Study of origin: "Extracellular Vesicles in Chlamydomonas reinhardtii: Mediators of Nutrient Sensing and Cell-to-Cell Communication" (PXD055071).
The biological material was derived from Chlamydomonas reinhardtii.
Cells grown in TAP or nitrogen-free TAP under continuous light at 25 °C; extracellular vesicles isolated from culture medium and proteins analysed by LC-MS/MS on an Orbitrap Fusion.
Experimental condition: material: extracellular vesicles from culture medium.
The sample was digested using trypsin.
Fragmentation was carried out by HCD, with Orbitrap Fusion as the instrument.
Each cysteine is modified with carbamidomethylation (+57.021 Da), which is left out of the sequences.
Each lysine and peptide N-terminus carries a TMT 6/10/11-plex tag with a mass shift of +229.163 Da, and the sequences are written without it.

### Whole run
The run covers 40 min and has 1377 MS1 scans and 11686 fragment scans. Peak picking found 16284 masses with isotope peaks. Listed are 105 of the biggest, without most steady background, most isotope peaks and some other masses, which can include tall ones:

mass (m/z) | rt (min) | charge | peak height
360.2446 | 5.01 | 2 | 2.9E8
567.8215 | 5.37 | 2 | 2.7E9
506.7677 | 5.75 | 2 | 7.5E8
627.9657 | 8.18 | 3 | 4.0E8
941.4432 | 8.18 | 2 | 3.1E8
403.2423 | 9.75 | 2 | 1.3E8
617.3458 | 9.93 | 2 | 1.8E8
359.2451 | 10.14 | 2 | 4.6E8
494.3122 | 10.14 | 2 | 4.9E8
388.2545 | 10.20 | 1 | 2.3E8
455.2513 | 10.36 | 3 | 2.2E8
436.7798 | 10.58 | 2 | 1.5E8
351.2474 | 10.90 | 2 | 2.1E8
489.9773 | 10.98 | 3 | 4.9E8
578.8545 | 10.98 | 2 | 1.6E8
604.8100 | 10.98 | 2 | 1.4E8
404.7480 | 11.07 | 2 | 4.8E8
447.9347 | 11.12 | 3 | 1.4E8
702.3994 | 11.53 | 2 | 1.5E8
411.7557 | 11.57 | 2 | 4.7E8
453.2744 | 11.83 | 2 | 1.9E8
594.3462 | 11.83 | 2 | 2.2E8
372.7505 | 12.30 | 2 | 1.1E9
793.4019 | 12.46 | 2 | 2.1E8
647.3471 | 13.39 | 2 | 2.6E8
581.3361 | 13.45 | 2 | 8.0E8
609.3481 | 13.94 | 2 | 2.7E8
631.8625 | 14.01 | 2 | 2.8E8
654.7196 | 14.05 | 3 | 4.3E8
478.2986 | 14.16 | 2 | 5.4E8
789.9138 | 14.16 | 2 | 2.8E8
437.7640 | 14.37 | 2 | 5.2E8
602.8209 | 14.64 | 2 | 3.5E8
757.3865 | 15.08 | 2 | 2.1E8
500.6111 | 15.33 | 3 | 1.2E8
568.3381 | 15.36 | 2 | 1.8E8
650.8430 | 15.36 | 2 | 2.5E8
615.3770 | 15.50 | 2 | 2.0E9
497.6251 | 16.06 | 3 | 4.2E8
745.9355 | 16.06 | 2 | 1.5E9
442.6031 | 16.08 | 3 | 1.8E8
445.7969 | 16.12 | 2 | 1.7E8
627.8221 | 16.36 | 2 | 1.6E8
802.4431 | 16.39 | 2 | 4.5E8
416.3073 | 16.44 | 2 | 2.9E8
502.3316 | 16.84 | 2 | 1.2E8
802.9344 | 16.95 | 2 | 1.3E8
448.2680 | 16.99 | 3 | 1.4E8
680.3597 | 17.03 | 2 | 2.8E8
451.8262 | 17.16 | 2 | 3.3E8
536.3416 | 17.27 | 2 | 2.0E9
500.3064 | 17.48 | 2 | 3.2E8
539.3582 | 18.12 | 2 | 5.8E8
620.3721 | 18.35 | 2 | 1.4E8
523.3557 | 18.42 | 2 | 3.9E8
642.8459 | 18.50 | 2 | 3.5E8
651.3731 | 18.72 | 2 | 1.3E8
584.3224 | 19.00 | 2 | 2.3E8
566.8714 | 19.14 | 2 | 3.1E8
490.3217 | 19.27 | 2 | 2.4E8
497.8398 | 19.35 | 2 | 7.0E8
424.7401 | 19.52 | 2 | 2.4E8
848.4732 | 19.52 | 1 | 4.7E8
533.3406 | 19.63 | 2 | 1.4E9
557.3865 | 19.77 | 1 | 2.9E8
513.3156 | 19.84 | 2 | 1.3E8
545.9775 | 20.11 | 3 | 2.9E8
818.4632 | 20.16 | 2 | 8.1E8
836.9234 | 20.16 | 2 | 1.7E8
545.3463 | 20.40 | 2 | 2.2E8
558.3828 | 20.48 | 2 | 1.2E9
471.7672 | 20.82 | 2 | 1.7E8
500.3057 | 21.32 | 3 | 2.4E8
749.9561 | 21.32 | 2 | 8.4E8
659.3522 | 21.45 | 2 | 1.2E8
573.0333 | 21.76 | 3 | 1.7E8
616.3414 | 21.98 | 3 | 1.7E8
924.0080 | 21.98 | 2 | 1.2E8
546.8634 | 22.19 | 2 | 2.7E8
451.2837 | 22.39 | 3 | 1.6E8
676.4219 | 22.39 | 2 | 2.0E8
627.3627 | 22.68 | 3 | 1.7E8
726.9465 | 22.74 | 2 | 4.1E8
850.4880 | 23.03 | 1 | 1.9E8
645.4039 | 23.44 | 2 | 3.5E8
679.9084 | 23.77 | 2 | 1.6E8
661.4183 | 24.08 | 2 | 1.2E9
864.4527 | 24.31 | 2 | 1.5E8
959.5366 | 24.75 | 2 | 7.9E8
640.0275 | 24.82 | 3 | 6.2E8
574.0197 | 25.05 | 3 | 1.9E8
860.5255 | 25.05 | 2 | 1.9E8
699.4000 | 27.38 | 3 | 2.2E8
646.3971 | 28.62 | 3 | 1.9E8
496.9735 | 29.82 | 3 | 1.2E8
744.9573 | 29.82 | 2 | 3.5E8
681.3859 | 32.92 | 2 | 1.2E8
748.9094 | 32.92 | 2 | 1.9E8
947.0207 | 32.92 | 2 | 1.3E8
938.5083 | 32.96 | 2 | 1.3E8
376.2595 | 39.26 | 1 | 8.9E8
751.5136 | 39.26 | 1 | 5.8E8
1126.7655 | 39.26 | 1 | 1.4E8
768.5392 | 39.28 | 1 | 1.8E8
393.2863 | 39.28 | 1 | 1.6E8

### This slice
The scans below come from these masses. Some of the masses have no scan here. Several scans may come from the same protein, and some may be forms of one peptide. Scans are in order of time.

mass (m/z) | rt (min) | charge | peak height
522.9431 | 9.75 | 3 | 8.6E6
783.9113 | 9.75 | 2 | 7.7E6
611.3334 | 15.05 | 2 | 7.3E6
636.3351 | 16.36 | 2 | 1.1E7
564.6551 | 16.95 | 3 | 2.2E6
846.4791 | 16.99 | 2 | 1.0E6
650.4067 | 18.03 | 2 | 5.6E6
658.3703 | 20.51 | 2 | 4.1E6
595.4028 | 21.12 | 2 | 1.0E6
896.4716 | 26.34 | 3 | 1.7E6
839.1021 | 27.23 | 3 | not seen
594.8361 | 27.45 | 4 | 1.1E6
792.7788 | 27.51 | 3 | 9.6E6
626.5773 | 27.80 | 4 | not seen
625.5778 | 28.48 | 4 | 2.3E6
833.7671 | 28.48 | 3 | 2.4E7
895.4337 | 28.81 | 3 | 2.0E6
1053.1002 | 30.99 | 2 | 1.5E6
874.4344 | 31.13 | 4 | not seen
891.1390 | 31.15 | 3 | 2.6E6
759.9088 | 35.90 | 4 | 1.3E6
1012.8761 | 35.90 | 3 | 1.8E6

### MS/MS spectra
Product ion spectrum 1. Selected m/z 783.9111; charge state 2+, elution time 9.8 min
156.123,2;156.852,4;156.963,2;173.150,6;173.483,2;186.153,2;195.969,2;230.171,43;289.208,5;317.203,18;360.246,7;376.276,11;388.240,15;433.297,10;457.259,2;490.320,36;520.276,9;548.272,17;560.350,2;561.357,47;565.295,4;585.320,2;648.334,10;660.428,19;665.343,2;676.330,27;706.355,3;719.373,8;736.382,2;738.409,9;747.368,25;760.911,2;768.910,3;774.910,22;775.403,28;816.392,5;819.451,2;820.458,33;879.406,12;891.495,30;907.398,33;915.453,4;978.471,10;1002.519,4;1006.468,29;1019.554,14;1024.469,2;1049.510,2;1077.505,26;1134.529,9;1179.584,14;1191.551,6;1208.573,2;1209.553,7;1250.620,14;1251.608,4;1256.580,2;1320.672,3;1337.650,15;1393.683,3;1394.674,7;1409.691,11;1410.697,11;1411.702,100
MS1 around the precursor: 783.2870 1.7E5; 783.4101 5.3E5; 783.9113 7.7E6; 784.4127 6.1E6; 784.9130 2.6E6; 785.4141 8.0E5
What each peak is:
ion	m/z
y1 +K	376.276
y2 +G	433.297
y3 +G	490.320
y4 +A	561.357
y5 +V	660.428
y6 +C	820.458
y7 +A	891.495
y8 +Q	1019.554
y9 +C	1179.584
y10 +A	1250.620
b1 +S	317.203
b2 +A	388.240
b3 +C	548.272
b4 +Q	676.330
b5 +A	747.368
b6 +C	907.398
b7 +V	1006.468
b8 +A	1077.505
b9 +G	1134.529
b10 +G	1191.551
y8-NH3	1002.519
a1	289.208
a2	360.246
a3	520.276
a4	648.334
a5	719.373
a6	879.406
a7	978.471
a8	1049.510
parent-H2O++	774.910
parent-NH3++	775.403
intact tag	230.171
Candidate: SACQACVAGGK (very strong, 99%)
Source protein: Endoglucanase (CHLRE_17g730550v5, A0A2K3CQY0)

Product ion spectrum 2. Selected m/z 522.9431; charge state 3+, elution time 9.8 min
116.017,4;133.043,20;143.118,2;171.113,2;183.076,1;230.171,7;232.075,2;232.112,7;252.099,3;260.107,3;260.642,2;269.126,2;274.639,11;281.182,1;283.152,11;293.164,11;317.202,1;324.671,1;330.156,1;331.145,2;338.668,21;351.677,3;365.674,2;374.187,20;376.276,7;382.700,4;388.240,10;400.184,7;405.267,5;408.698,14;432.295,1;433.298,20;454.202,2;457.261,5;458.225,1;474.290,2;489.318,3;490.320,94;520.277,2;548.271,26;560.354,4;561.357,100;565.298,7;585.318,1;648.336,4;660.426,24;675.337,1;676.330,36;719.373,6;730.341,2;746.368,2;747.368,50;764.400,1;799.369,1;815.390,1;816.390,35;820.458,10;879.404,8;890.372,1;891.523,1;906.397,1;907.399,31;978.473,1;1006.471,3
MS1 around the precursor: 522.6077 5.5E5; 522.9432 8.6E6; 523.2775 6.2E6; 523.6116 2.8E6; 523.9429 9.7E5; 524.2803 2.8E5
Same neutral mass as scan 1, in a different charge state and at about the same time. Shared peaks include scan 1's b6, b7, y1, y2, y3, y4, y5 and y6.
What each peak is:
ion	m/z
y1 +K	376.276
y2 +G	433.298
y3 +G	490.320
y4 +A	561.357
y4++	281.182
y5 +V	660.426
y6 +C	820.458
b1 +S	317.202
b2 +A	388.240
b3 +C	548.271
b4 +Q	676.330
b5 +A	747.368
b6 +C	907.399
b7 +V	1006.471
b5-NH3	730.341
b6-NH3	890.372
a3	520.277
a4	648.336
a5	719.373
a6	879.404
a7	978.473
internal-VA-CO	143.118
internal-VA	171.113
internal-AC	232.075
internal-CV-CO	232.112
internal-CV	260.107
internal-ACV	331.145
immonium C(cam)	133.043
intact tag	230.171
Candidate: SACQACVAGGK (very strong, 99%)
Source protein: Endoglucanase (CHLRE_17g730550v5, A0A2K3CQY0)

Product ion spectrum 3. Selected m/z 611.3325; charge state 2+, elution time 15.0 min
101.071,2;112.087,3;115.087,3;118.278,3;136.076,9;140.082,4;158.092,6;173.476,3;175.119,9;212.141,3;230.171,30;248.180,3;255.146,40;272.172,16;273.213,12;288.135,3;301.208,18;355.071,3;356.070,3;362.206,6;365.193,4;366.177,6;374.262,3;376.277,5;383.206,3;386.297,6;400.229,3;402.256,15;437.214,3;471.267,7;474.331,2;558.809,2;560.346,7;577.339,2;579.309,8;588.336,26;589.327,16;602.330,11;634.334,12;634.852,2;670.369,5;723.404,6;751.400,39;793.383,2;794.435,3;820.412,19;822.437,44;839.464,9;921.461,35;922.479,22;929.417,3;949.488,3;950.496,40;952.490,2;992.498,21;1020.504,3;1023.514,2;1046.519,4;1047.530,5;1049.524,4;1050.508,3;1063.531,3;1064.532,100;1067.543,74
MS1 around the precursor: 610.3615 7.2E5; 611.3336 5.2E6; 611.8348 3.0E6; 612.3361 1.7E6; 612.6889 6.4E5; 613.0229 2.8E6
What each peak is:
ion	m/z
y1 +R	175.119
y2 +P	272.172
y3 +Q	400.229
y4 +A	471.267
y5 +Y	634.334
y6 +W	820.412
y7 +T	921.461
b1 +A	301.208
b2 +T	402.256
b3 +W	588.336
b4 +Y	751.400
b5 +A	822.437
b6 +Q	950.496
y1-NH3	158.092
y2-NH3	255.146
y3-NH3	383.206
a1	273.213
a2	374.262
a3	560.346
a4	723.404
parent-H2O++	602.330
internal-TW	288.135
immonium Q	101.071
immonium R-NH3	112.087
immonium Y	136.076
intact tag	230.171
Candidate: ATWYAQPR (very strong, 99%)
Source protein: a variant or close relative of Uncharacterized protein (CHLRE_14g616700v5, A0A2K3CXM6)

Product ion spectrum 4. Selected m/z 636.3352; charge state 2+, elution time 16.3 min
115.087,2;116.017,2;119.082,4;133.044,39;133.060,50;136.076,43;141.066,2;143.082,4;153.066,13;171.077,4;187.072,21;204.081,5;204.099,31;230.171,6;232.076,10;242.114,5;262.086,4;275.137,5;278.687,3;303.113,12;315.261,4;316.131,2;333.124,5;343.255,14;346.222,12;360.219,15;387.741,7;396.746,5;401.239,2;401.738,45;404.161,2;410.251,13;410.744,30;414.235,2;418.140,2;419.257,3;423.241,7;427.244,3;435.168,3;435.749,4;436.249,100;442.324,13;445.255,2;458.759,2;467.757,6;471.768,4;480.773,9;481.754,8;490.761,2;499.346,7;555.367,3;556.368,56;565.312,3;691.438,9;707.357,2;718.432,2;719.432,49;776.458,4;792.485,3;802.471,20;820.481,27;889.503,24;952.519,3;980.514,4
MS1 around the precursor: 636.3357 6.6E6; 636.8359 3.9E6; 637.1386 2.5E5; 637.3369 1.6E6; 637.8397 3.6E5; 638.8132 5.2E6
What each peak is:
ion	m/z
y3 +TFR	423.241
y5 +AA	565.312
b4	707.357
intact tag	230.171
Candidate: FTNDAATFR (strong, 85%); something unlisted (very weak, 15%)
Source protein: Uncharacterized protein (CHLRE_16g669000v5, A0A2K3CUC8)

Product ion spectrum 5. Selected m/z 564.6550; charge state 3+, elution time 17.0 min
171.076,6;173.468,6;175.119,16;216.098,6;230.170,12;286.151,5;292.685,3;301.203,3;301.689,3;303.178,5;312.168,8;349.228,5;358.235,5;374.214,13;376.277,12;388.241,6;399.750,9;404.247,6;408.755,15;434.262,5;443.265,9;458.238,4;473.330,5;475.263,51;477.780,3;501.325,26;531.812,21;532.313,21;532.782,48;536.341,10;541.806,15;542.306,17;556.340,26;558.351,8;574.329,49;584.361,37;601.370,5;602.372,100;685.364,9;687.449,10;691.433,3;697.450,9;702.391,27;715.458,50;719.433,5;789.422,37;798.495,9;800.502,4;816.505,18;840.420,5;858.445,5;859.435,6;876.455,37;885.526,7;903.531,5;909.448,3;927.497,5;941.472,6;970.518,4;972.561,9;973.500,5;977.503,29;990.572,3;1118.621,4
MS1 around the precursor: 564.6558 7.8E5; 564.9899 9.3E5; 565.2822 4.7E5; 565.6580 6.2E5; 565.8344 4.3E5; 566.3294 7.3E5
What each peak is:
ion	m/z
y1 +R	175.119
y2 +Q	303.178
y3 +A	374.214
y4 +T	475.263
y5 +V	574.329
y6 +Q	702.391
y7 +S	789.422
y8 +S	876.455
y9 +T	977.503
b1 +A	301.203
b2 +S	388.241
b3 +L	501.325
b4 +T	602.372
b5 +I	715.458
b6 +T	816.505
b7 +S	903.531
b8 +S	990.572
b9 +Q	1118.621
y2-NH3	286.151
y4-NH3	458.238
y6-NH3	685.364
y8-H2O	858.445
y8-NH3	859.435
b4-H2O	584.361
b5-H2O	697.450
b6-H2O	798.495
b7-H2O	885.526
b8-H2O	972.561
a3	473.330
internal-SQ	216.098
intact tag	230.170
Candidate: ASLTITSSQVTAQR (very strong, 99%)
Source protein: Uncharacterized protein (CHLRE_14g616700v5, A0A2K3CXM6)

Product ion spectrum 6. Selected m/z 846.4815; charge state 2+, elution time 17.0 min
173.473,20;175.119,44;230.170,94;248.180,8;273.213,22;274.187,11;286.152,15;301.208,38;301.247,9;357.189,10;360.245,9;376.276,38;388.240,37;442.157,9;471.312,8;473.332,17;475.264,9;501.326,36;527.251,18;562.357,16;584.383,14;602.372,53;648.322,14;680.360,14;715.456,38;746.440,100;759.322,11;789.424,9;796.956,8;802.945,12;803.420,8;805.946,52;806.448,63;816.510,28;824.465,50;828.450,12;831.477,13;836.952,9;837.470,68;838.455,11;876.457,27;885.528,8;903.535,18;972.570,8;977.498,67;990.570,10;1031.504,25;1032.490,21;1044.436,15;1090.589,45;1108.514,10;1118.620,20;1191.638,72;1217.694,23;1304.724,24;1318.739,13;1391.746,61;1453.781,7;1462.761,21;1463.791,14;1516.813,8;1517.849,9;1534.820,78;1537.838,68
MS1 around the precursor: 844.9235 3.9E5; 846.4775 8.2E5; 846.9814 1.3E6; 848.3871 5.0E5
Same neutral mass as scan 5, at another charge and at about the same time. The peaks in common include that scan's b7, b8, b9, y1, y4, y7, y8 and y9.
What each peak is:
ion	m/z
y1 +R	175.119
y4 +TAQ	475.264
y7 +SQV	789.424
y8 +S	876.457
y9 +T	977.498
y10 +I	1090.589
y11 +T	1191.638
y12 +L	1304.724
y13 +S	1391.746
b1 +A	301.208
b2 +S	388.240
b3 +L	501.326
b4 +T	602.372
b5 +I	715.456
b6 +T	816.510
b7 +S	903.535
b8 +S	990.570
b9 +Q	1118.620
b10 +V	1217.694
b11 +T	1318.739
b13 +AQ	1517.849
y2-NH3	286.152
y3-NH3	357.189
b7-H2O	885.528
b8-H2O	972.570
a1	273.213
a2	360.245
a3	473.332
parent-H2O++	837.470
intact tag	230.170
Candidate: ASLTITSSQVTAQR (very strong, 99%)
Source protein: Uncharacterized protein (CHLRE_14g616700v5, A0A2K3CXM6)

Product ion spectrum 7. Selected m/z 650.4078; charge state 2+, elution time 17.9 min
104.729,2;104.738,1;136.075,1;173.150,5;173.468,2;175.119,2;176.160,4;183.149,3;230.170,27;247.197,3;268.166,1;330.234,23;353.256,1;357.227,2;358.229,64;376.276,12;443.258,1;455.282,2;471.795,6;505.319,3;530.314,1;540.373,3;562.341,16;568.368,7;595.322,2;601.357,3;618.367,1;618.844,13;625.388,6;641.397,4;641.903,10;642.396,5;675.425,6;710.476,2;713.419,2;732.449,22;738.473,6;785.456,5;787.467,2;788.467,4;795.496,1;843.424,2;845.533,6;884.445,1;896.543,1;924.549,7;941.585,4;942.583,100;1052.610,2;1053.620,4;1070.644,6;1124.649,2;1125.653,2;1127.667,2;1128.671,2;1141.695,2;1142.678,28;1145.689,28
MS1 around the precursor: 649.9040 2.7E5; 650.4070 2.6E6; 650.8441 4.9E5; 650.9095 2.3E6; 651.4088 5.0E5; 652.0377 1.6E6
What each peak is:
ion	m/z
y1 +K	376.276
y2 +E	505.319
y3 +G	562.341
y4 +L	675.425
y5 +G	732.449
y6 +L	845.533
y7 +P	942.583
y7++	471.795
b1 +Q	358.229
b2 +P	455.282
b3 +L	568.368
b4 +G	625.388
b5 +L	738.473
b6 +G	795.496
a1	330.234
a3	540.373
a5	710.476
parent-H2O++	641.397
internal-PLG	268.166
intact tag	230.170
Candidate: QPLGLGEK (very strong, 99%)
Source protein: Uncharacterized protein (CHLRE_14g616700v5, A0A2K3CXM6)

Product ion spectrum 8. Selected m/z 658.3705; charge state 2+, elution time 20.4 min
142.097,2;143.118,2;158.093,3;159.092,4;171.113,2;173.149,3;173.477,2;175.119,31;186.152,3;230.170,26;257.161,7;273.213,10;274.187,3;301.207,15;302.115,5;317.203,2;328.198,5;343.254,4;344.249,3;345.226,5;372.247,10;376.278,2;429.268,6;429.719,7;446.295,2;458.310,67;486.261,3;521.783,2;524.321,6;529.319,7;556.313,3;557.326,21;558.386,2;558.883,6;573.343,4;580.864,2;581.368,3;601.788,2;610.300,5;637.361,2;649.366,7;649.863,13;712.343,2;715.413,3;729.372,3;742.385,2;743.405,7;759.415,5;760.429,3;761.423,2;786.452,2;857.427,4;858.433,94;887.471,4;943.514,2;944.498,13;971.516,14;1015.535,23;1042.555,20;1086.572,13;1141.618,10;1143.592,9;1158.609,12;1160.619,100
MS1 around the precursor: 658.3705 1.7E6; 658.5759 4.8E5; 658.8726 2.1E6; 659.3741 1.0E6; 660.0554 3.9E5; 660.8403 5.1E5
What each peak is:
ion	m/z
y1 +R	175.119
y2 +V	274.187
y3 +A	345.226
y4 +I	458.310
y5 +D	573.343
y6 +W	759.415
y7 +Q	887.471
y8 +G	944.498
y9 +A	1015.535
b1 +A	301.207
b2 +A	372.247
b3 +G	429.268
b4 +Q	557.326
b5 +W	743.405
b6 +D	858.433
b7 +I	971.516
b8 +A	1042.555
b9 +V	1141.618
y1-NH3	158.093
y2-NH3	257.161
y3-NH3	328.198
y5-NH3	556.313
y6-NH3	742.385
a1	273.213
a2	344.249
a5	715.413
parent-H2O++	649.366
parent-NH3++	649.863
internal-AV-CO	143.118
internal-AV	171.113
internal-WD	302.115
immonium W	159.092
intact tag	230.170
Candidate: AAGQWDIAVR (very strong, 99%)
Source protein: Endoglucanase (CHLRE_17g730550v5, A0A2K3CQY0)

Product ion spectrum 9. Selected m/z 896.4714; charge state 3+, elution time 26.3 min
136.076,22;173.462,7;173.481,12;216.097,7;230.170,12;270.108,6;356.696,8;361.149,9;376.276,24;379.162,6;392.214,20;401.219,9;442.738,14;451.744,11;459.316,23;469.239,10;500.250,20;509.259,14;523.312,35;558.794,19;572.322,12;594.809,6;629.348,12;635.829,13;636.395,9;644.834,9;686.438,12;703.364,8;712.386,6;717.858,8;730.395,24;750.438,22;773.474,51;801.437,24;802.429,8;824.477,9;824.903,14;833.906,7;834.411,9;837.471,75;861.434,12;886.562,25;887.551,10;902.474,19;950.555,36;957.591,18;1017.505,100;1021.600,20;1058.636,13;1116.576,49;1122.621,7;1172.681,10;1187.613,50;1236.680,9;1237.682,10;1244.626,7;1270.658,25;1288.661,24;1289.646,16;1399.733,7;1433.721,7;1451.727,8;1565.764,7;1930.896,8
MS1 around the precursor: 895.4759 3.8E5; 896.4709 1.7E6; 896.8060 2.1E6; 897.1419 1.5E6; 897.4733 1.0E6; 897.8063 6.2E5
What each peak is:
ion	m/z
y1 +K	376.276
y2 +M[Oxidation]	523.312
y3 +I	636.395
y4 +N	750.438
y5 +S	837.471
y6 +I	950.555
y7 +A	1021.600
y9 +NT	1236.680
y10 +Y	1399.733
b4	572.322
b5 +G	629.348
b6 +T	730.395
b7 +A	801.437
b8 +T	902.474
b9 +D	1017.505
b10 +V	1116.576
b11 +A	1187.613
b12 +T	1288.661
b13 +Y	1451.727
b14 +N	1565.764
y2-CH4SO	459.316
y4-CH4SO	686.438
y5-CH4SO	773.474
y6-CH4SO	886.562
y7-CH4SO	957.591
y8-CH4SO	1058.636
y9-CH4SO	1172.681
b6-H2O	712.386
b12-H2O	1270.658
b13-H2O	1433.721
internal-NT	216.097
internal-TYN-H2O	361.149
internal-TYN	379.162
immonium Y	136.076
intact tag	230.170
y9 iso1	1237.682
Candidate: DVGAGTATDVATYNTAISNIM[Oxidation]K (very strong, 99%)
Source protein: Endoglucanase (CHLRE_17g730550v5, A0A2K3CQY0)

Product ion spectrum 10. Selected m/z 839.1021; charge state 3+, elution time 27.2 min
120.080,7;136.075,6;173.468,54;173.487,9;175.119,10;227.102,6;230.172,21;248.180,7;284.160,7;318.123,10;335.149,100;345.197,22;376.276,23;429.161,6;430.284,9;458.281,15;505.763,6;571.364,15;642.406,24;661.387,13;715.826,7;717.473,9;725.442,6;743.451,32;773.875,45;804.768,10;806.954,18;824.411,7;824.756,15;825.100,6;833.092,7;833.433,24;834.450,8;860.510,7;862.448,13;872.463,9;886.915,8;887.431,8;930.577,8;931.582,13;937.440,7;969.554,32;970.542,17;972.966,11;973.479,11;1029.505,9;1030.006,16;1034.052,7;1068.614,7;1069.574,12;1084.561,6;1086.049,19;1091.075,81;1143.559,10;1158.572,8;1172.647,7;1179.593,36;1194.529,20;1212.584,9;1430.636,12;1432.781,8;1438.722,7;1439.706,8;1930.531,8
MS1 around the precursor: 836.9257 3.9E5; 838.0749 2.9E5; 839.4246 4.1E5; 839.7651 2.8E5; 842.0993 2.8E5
What each peak is:
ion	m/z
y1 +R	175.119
y2 +C	335.149
y10	1194.529
y13++ +VPR	773.875
y15++ +PE	886.915
y16++ +T	937.440
y17++ +A	972.966
y18++ +L	1029.505
y19++ +I	1086.049
b1 +D	345.197
b2 +I	458.281
b3 +L	571.364
b4 +A	642.406
b5 +T	743.451
b7 +PE	969.554
b8 +V	1068.614
b10++ +PR	661.387
b18++	1091.075
y2-NH3	318.123
y12-NH3	1430.636
y12-NH3++	715.826
b5-H2O	725.442
a2	430.284
parent-H2O+++	833.092
internal-PE	227.102
intact tag	230.172
y18++ iso1	1030.006
Candidate: DILATPEVPRPSLTW[Oxidation]SGDCR (moderate, 65%); something unlisted (very weak, 35%)
Source protein: Uncharacterized protein (CHLRE_14g616700v5, A0A2K3CXM6), if the peptide is right

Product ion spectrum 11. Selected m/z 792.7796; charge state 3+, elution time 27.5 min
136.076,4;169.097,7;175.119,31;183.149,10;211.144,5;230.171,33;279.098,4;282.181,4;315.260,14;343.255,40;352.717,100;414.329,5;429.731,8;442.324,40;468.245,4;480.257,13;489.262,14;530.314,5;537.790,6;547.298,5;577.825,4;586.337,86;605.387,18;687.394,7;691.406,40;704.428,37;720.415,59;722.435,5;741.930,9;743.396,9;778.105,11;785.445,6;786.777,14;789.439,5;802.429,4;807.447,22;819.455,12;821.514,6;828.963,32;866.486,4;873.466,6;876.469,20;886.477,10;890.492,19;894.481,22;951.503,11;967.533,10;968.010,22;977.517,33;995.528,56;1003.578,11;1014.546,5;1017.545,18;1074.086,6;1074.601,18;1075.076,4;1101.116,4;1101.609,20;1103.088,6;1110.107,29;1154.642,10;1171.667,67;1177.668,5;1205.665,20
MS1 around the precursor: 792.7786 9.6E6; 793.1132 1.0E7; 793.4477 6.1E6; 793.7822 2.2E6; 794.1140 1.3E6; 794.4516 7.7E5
What each peak is:
ion	m/z
y1 +R	175.119
y4 +GKD	704.428
y4++	352.717
y5 +D	819.455
y6 +A	890.492
y7 +L	1003.578
y9 +PA	1171.667
y9++	586.337
y11++ +PL	691.406
y12++ +T	741.930
y13++ +S	785.445
y14++ +S	828.963
y15++ +D	886.477
y16++ +Y	968.010
y17++ +V	1017.545
b1 +L	343.255
b2 +V	442.324
b3 +Y	605.387
b4 +D	720.415
b5 +S	807.447
b6 +S	894.481
b7 +T	995.528
b9 +PL	1205.665
b17++	1101.609
y4-NH3	687.394
y5-NH3	802.429
y6-NH3	873.466
y9-NH3	1154.642
y9-NH3++	577.825
b5-H2O	789.439
b6-H2O	876.469
b7-H2O	977.517
a1	315.260
a2	414.329
a6	866.486
a7	967.533
a9	1177.668
parent-H2O+++	786.777
internal-PA	169.097
internal-PL-CO	183.149
internal-PL	211.144
internal-YD	279.098
internal-LPA	282.181
internal-PALAD	468.245
internal-DGK	530.314
immonium Y	136.076
intact tag	230.171
Candidate: LVYDSSTPLPALADGKDR (very strong, 99%)
Source protein: Pherophorin domain-containing protein (CHLRE_14g612633v5, A0A2K3CXE4)

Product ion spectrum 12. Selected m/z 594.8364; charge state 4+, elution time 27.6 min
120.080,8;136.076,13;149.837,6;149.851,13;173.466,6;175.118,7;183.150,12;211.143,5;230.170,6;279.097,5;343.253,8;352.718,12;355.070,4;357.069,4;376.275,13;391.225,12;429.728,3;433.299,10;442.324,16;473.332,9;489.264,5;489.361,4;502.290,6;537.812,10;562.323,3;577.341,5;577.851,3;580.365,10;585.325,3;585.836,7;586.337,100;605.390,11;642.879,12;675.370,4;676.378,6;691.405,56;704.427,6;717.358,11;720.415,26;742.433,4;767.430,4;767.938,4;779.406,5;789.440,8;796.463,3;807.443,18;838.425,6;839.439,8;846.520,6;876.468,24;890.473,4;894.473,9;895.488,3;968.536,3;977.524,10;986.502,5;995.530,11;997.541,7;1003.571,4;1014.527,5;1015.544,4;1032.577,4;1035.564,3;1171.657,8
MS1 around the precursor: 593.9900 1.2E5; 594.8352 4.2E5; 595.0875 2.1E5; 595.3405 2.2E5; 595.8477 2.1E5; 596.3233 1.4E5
The same neutral mass as scan 11, at another charge and at about the same time. Recurring here: that scan's y1, y4, y4++, y6, y7, y9, y9++ and y11++.
What each peak is:
ion	m/z
y1 +R	175.118
y4 +GKD	704.427
y4++	352.718
y6 +AD	890.473
y7 +L	1003.571
y7++	502.290
y8++ +A	537.812
y9 +P	1171.657
y9++	586.337
y9+++	391.225
y10++ +L	642.879
y11++ +P	691.405
b1 +L	343.253
b2 +V	442.324
b3 +Y	605.390
b4 +D	720.415
b5 +S	807.443
b6 +S	894.473
b7 +T	995.530
y9-H2O++	577.341
b5-H2O	789.440
b6-H2O	876.468
b7-H2O	977.524
b16-NH3++	1035.564
internal-PL-CO	183.150
internal-PL	211.143
internal-YD	279.097
immonium Y	136.076
intact tag	230.170
Candidate: LVYDSSTPLPALADGKDR (very strong, 99%)
Source protein: Pherophorin domain-containing protein (CHLRE_14g612633v5, A0A2K3CXE4)

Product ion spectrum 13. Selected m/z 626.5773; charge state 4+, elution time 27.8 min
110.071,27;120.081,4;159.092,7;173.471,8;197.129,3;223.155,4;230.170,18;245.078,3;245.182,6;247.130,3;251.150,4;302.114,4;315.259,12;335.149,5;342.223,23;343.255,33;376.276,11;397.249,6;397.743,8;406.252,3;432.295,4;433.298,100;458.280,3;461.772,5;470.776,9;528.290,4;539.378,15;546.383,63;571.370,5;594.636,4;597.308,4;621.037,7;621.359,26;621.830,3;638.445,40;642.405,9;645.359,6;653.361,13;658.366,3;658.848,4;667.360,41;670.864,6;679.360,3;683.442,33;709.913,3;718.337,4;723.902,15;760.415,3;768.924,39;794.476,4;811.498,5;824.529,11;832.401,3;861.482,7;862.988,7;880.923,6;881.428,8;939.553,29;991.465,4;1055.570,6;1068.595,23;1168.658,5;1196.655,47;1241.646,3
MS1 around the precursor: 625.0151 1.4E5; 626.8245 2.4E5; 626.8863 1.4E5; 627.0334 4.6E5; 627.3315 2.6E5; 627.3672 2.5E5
What each peak is: nothing assigned
Candidate: no reliable match

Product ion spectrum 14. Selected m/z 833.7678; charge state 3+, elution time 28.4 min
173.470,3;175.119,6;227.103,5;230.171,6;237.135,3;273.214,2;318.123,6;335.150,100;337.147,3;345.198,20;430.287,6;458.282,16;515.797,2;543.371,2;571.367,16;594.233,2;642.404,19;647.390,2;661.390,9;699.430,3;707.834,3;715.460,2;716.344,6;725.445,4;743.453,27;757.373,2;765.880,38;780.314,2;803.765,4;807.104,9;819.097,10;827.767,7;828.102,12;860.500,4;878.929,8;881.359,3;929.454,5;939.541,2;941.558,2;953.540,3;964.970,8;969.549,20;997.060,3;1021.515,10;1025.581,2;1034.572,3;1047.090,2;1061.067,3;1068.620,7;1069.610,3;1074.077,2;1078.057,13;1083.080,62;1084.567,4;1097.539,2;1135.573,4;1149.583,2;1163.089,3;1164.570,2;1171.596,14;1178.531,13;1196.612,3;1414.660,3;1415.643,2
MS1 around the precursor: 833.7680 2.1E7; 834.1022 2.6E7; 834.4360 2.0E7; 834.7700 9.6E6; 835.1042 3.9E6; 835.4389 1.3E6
What each peak is:
ion	m/z
y1 +R	175.119
y2 +C	335.150
y5 +SGD	594.233
y6 +W	780.314
y7 +T	881.359
y10 +PSL	1178.531
y12++ +PR	716.344
y13++ +V	765.880
y15++ +PE	878.929
y16++ +T	929.454
y17++ +A	964.970
y18++ +L	1021.515
y19++ +I	1078.057
b1 +D	345.198
b2 +I	458.282
b3 +L	571.367
b4 +A	642.404
b5 +T	743.453
b7 +PE	969.549
b8 +V	1068.620
b10++ +PR	661.390
b14++	860.500
b15++ +W	953.540
b16++ +S	997.060
b18++ +GD	1083.080
b19++ +C	1163.089
y2-NH3	318.123
y12-NH3	1414.660
y12-NH3++	707.834
y13-NH3++	757.373
b5-H2O	725.445
b18-H2O++	1074.077
a2	430.287
a3	543.371
a5	715.460
a7	941.558
parent-H2O+++	827.767
parent-NH3+++	828.102
internal-PE	227.103
intact tag	230.171
Candidate: DILATPEVPRPSLTWSGDCR (very strong, 99%)
Source protein: Uncharacterized protein (CHLRE_14g616700v5, A0A2K3CXM6)

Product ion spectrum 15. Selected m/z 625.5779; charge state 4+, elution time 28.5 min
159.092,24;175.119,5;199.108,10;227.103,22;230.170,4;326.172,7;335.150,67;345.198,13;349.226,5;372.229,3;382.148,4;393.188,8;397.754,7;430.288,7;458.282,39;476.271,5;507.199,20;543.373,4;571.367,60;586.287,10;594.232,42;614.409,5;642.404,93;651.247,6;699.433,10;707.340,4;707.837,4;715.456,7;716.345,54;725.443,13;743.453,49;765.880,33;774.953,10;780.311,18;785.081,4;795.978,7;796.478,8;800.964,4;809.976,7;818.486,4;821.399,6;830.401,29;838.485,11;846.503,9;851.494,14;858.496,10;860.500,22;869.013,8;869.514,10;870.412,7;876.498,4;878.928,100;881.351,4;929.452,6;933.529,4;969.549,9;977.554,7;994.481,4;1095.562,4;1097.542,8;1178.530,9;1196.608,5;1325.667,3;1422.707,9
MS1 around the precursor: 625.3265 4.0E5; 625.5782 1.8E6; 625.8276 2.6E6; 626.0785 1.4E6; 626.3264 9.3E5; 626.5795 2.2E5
The same neutral mass as scan 14, in a different charge state and at about the same time. Shared peaks include that scan's y5, y6, y7, y10, y12++, y13++, y15++ and y16++.
What each peak is:
ion	m/z
y1 +R	175.119
y2 +C	335.150
y4 +GD	507.199
y5 +S	594.232
y6 +W	780.311
y7 +T	881.351
y10 +PSL	1178.530
y12++ +PR	716.345
y13++ +V	765.880
y14++ +E	830.401
y15++ +P	878.928
y15+++	586.287
y16++ +T	929.452
b1 +D	345.198
b2 +I	458.282
b3 +L	571.367
b4 +A	642.404
b5 +T	743.453
b7 +PE	969.549
b13++	809.976
b14++ +T	860.500
y6-NH3++	382.148
y12-H2O++	707.340
y12-NH3++	707.837
y14-H2O++	821.399
y15-NH3++	870.412
b5-H2O	725.443
b13-H2O++	800.964
b14-H2O++	851.494
a2	430.288
a3	543.373
a4	614.409
a5	715.456
internal-TP	199.108
internal-PE	227.103
internal-PEV	326.172
immonium W	159.092
intact tag	230.170
Candidate: DILATPEVPRPSLTWSGDCR (very strong, 99%)
Source protein: Uncharacterized protein (CHLRE_14g616700v5, A0A2K3CXM6)

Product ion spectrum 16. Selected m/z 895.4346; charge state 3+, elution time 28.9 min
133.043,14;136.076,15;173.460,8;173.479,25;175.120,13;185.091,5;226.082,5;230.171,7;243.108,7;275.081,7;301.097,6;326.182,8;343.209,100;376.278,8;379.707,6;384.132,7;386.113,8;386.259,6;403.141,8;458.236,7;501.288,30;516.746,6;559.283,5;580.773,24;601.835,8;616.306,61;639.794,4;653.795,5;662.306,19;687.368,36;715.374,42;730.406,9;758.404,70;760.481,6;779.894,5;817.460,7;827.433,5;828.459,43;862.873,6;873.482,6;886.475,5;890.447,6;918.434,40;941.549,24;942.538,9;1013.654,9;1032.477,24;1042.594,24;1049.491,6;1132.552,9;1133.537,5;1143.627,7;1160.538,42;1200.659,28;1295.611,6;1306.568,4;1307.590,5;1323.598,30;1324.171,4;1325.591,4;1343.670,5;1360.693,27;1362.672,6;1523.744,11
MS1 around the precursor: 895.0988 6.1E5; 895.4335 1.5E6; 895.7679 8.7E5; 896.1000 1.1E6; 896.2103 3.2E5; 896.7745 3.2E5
What each peak is:
ion	m/z
y1 +R	175.120
y3 +PA	343.209
y4 +D	458.236
y5 +T	559.283
y6 +G	616.306
y7 +V	715.374
y8 +L	828.459
y9 +L	941.549
y10 +T	1042.594
y11 +T	1143.627
y12 +G	1200.659
y13 +C	1360.693
y14 +Y	1523.744
b2 +GV	386.259
b3 +D	501.288
b4 +W	687.368
b5 +A	758.404
b6 +C	918.434
b7 +N	1032.477
b8 +Q	1160.538
b9 +Y	1323.598
y3-NH3	326.182
y13-NH3	1343.670
b9-NH3	1306.568
a5	730.406
a9	1295.611
internal-NQ	243.108
internal-CN	275.081
internal-CNQ	403.141
immonium C(cam)	133.043
immonium Y	136.076
intact tag	230.171
Candidate: GVDWACNQYCGTTLLVGTDPAR at M+1 (very strong, 99%)
Source protein: Endoglucanase (CHLRE_17g730550v5, A0A2K3CQY0)

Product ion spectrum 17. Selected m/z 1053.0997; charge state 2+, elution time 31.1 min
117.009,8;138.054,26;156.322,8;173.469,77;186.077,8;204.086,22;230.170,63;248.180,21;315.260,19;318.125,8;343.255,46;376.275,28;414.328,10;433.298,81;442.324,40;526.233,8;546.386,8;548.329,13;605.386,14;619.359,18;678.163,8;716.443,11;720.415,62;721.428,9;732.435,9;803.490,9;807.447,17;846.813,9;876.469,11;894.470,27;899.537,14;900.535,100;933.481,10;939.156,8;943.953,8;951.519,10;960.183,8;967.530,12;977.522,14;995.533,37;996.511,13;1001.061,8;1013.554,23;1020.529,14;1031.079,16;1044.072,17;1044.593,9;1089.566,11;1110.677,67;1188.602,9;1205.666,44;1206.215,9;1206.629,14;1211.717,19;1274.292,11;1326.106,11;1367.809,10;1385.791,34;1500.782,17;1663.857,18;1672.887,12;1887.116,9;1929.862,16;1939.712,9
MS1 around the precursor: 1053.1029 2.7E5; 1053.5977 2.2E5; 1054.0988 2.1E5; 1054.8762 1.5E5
Relative to scan 12, this peptide measures about 271.13 Da lighter. The peaks in common include that scan's b1, b2, b3, b4, b5, b6 and b7. Shifted by that mass: scan 12's y4 to 433.298 (y2 here), y7 to 732.435 (y5 here), y9 to 900.535 (y7 here).
What each peak is:
ion	m/z
y1 +K	376.275
y2 +G	433.298
y3 +D	548.329
y4 +A	619.359
y5 +L	732.435
y6 +A	803.490
y7 +P	900.535
y9 +PL	1110.677
y10 +T	1211.717
y12 +SS	1385.791
y13 +D	1500.782
y14 +Y	1663.857
b1 +L	343.255
b2 +V	442.324
b3 +Y	605.386
b4 +D	720.415
b5 +S	807.447
b6 +S	894.470
b7 +T	995.533
b9 +PL	1205.666
b14	1672.887
b6-H2O	876.469
b7-H2O	977.522
a1	315.260
a2	414.328
a7	967.530
parent-NH3++	1044.593
intact tag	230.170
Candidate: LVYDSSTPLPALADGK (very strong, 99%)
Source protein: Pherophorin domain-containing protein (CHLRE_14g612633v5, A0A2K3CXE4)

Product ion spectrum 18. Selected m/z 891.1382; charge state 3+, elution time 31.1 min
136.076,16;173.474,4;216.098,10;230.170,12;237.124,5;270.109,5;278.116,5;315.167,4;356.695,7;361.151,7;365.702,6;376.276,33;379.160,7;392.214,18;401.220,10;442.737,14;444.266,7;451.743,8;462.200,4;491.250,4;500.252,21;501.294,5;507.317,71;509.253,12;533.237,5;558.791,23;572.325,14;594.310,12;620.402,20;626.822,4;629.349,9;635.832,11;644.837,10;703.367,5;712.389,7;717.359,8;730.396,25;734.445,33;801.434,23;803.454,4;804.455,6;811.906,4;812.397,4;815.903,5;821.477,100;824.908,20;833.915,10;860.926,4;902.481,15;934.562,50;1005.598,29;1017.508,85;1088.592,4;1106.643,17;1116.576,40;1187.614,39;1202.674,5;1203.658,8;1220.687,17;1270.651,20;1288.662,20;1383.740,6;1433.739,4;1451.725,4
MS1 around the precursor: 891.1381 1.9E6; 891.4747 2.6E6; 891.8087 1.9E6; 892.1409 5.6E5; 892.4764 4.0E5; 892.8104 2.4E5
Against scan 9, this peptide measures about 16.00 Da lighter. The peaks in common include that scan's b7, b8, b9, b10, b11, b12, b13 and y1. Moved by the same mass: scan 9's y2 to 507.317, y3 to 620.402, y4 to 734.445, y5 to 821.477, y6 to 934.562.
What each peak is:
ion	m/z
y1 +K	376.276
y2 +M	507.317
y3 +I	620.402
y4 +N	734.445
y5 +S	821.477
y6 +I	934.562
y7 +A	1005.598
y8 +T	1106.643
y9 +N	1220.687
b2 +DV	444.266
b4 +GA	572.325
b5 +G	629.349
b6 +T	730.396
b7 +A	801.434
b8 +T	902.481
b9 +D	1017.508
b10 +V	1116.576
b11 +A	1187.614
b12 +T	1288.662
b13 +Y	1451.725
y5-NH3	804.455
y9-H2O	1202.674
y9-NH3	1203.658
b6-H2O	712.389
b12-H2O	1270.651
internal-NT	216.098
internal-YN	278.116
internal-ISN	315.167
internal-TYN-H2O	361.151
internal-TYN	379.160
immonium Y	136.076
intact tag	230.170
Candidate: DVGAGTATDVATYNTAISNIMK (very strong, 99%)
Source protein: Endoglucanase (CHLRE_17g730550v5, A0A2K3CQY0)

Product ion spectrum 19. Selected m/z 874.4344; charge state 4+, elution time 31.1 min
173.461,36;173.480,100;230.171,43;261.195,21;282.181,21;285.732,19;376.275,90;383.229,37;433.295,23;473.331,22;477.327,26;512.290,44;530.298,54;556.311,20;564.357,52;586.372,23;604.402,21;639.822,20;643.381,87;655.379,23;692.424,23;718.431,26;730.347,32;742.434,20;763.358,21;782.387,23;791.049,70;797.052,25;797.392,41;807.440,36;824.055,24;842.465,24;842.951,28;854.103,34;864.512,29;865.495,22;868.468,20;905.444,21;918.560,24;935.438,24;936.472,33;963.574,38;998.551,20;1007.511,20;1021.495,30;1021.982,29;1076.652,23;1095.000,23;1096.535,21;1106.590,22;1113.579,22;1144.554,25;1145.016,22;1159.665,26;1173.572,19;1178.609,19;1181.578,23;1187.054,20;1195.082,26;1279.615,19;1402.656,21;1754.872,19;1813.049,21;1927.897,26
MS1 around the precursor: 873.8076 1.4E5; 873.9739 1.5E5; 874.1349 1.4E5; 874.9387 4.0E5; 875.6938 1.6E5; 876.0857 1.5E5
What each peak is:
ion	m/z
y1 +K	376.275
y2 +T	477.327
y3 +S	564.357
y4 +Q	692.424
y5 +D	807.440
y6 +E	936.472
y7 +A	1007.511
y8 +V	1106.590
b13++	1021.495
b14++ +F	1095.000
b14+++	730.347
b15++ +V	1144.554
b15+++	763.358
b16++ +T	1195.082
b16+++	797.052
intact tag	230.171
b16+++ iso1	797.392
Candidate: RNDDEDAKEEMYSFVTVAEDQSTK (strong, 90%)
Source protein: Large ribosomal subunit protein eL31 (RPL31, P45841)

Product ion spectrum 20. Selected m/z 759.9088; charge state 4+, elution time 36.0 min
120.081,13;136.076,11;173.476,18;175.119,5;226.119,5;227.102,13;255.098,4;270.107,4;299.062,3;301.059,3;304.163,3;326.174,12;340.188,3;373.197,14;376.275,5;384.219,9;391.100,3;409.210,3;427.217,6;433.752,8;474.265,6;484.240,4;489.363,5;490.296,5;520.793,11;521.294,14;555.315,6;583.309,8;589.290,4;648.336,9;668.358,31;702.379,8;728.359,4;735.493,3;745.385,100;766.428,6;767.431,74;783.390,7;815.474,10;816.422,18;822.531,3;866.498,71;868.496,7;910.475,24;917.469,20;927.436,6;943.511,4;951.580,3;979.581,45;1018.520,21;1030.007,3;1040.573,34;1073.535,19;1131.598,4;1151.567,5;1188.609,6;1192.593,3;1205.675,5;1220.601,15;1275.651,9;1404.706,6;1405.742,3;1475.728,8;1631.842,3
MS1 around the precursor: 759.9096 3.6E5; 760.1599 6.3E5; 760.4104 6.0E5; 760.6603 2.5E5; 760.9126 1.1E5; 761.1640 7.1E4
What each peak is:
ion	m/z
y1 +R	175.119
y2 +E	304.163
y6	648.336
y7 +P	745.385
y7++	373.197
y8 +A	816.422
y9 +T	917.469
y10 +T	1018.520
y11 +L	1131.598
y12 +G	1188.609
y13 +S	1275.651
y14 +E	1404.706
y15 +A	1475.728
y17 +GV	1631.842
b3 +GAY	521.294
b4 +F	668.358
b5 +V	767.431
b6 +V	866.498
b7 +L	979.581
b9 +PE	1205.675
y7-NH3	728.359
internal-APG	226.119
internal-PE	227.102
internal-LPE	340.188
internal-PEVT	427.217
internal-PEVTG	484.240
internal-PEVTGV	583.309
immonium F	120.081
immonium Y	136.076
Candidate: GAYFVVLPEVTGVAESGLTTAPGSSIER (very strong, 99%)
Source protein: Pherophorin domain-containing protein (CHLRE_14g612633v5, A0A2K3CXE4)

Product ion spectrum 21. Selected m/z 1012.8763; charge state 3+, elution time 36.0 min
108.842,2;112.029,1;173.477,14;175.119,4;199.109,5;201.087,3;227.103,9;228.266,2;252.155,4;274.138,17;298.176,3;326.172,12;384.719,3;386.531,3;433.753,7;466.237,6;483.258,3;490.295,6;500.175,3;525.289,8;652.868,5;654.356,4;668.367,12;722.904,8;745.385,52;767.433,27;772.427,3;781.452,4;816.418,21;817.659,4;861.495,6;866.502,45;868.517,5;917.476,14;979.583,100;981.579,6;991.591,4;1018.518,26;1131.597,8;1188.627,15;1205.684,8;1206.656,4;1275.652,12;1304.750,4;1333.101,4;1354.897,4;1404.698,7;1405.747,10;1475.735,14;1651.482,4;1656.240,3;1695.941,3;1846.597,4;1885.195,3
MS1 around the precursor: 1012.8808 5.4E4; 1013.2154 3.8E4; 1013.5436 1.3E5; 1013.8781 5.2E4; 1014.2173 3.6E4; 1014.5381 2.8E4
The same neutral mass as scan 20, in a different charge state and at about the same time. Recurring here: that scan's y8, y9, y10, y11, y12, y13, y14 and y15.
What each peak is:
ion	m/z
y1 +R	175.119
y7	745.385
y8 +A	816.418
y9 +T	917.476
y10 +T	1018.518
y11 +L	1131.597
y12 +G	1188.627
y13 +S	1275.652
y14 +E	1404.698
y15 +A	1475.735
b4	668.367
b5 +V	767.433
b6 +V	866.502
b7 +L	979.583
b9 +PE	1205.684
b10 +V	1304.750
internal-PE-CO	199.109
internal-AE	201.087
internal-PE	227.103
internal-TTA	274.138
internal-PEV	326.172
Candidate: GAYFVVLPEVTGVAESGLTTAPGSSIER (very strong, 99%)
Source protein: Pherophorin domain-containing protein (CHLRE_14g612633v5, A0A2K3CXE4)

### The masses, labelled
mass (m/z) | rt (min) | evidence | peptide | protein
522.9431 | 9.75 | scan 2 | SACQACVAGGK | Endoglucanase (A0A2K3CQY0)
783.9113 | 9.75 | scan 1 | SACQACVAGGK | Endoglucanase (A0A2K3CQY0)
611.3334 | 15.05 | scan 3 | ATWYAQPR | a variant or close relative of Uncharacterized protein (A0A2K3CXM6)
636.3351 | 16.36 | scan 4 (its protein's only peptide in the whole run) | FTNDAATFR | Uncharacterized protein (A0A2K3CUC8) (rests on one peptide)
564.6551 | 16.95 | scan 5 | ASLTITSSQVTAQR | Uncharacterized protein (A0A2K3CXM6)
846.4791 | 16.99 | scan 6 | ASLTITSSQVTAQR | Uncharacterized protein (A0A2K3CXM6)
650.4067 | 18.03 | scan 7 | QPLGLGEK | Uncharacterized protein (A0A2K3CXM6)
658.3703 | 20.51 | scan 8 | AAGQWDIAVR | Endoglucanase (A0A2K3CQY0)
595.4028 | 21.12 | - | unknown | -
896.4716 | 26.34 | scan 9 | DVGAGTATDVATYNTAISNIM[Oxidation]K | Endoglucanase (A0A2K3CQY0)
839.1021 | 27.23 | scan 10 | DILATPEVPRPSLTW[Oxidation]SGDCR (uncertain) | Uncharacterized protein (A0A2K3CXM6), if the peptide is right
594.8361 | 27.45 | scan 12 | LVYDSSTPLPALADGKDR | Pherophorin domain-containing protein (A0A2K3CXE4)
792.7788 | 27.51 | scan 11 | LVYDSSTPLPALADGKDR | Pherophorin domain-containing protein (A0A2K3CXE4)
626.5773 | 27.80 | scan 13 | unknown | -
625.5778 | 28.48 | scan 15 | DILATPEVPRPSLTWSGDCR | Uncharacterized protein (A0A2K3CXM6)
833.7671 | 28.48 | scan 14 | DILATPEVPRPSLTWSGDCR | Uncharacterized protein (A0A2K3CXM6)
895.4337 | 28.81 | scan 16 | GVDWACNQYCGTTLLVGTDPAR at M+1 | Endoglucanase (A0A2K3CQY0)
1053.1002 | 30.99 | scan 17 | LVYDSSTPLPALADGK | Pherophorin domain-containing protein (A0A2K3CXE4)
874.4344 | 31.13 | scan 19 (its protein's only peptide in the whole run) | RNDDEDAKEEMYSFVTVAEDQSTK | RPL31 (rests on one peptide)
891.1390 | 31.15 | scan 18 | DVGAGTATDVATYNTAISNIMK | Endoglucanase (A0A2K3CQY0)
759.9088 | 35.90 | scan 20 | GAYFVVLPEVTGVAESGLTTAPGSSIER | Pherophorin domain-containing protein (A0A2K3CXE4)
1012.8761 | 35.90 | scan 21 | GAYFVVLPEVTGVAESGLTTAPGSSIER | Pherophorin domain-containing protein (A0A2K3CXE4)

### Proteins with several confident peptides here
- Scans 1, 2, 8, 9, 16 and 18: 4 peptides of Endoglucanase (CHLRE_17g730550v5, A0A2K3CQY0). These scans cover residues 115-124, 323-344, 702-723 and 787-797 of its 814 residues.
- Scans 3, 5, 6, 7, 14 and 15: 4 peptides of Uncharacterized protein (CHLRE_14g616700v5, A0A2K3CXM6) or of its close relatives. Scan 10 may belong here too.
- Scans 11, 12, 17, 20 and 21: 3 peptides of Pherophorin domain-containing protein (CHLRE_14g612633v5, A0A2K3CXE4). These scans cover residues 1804-1831 and 10524-10541 of its 10698 residues.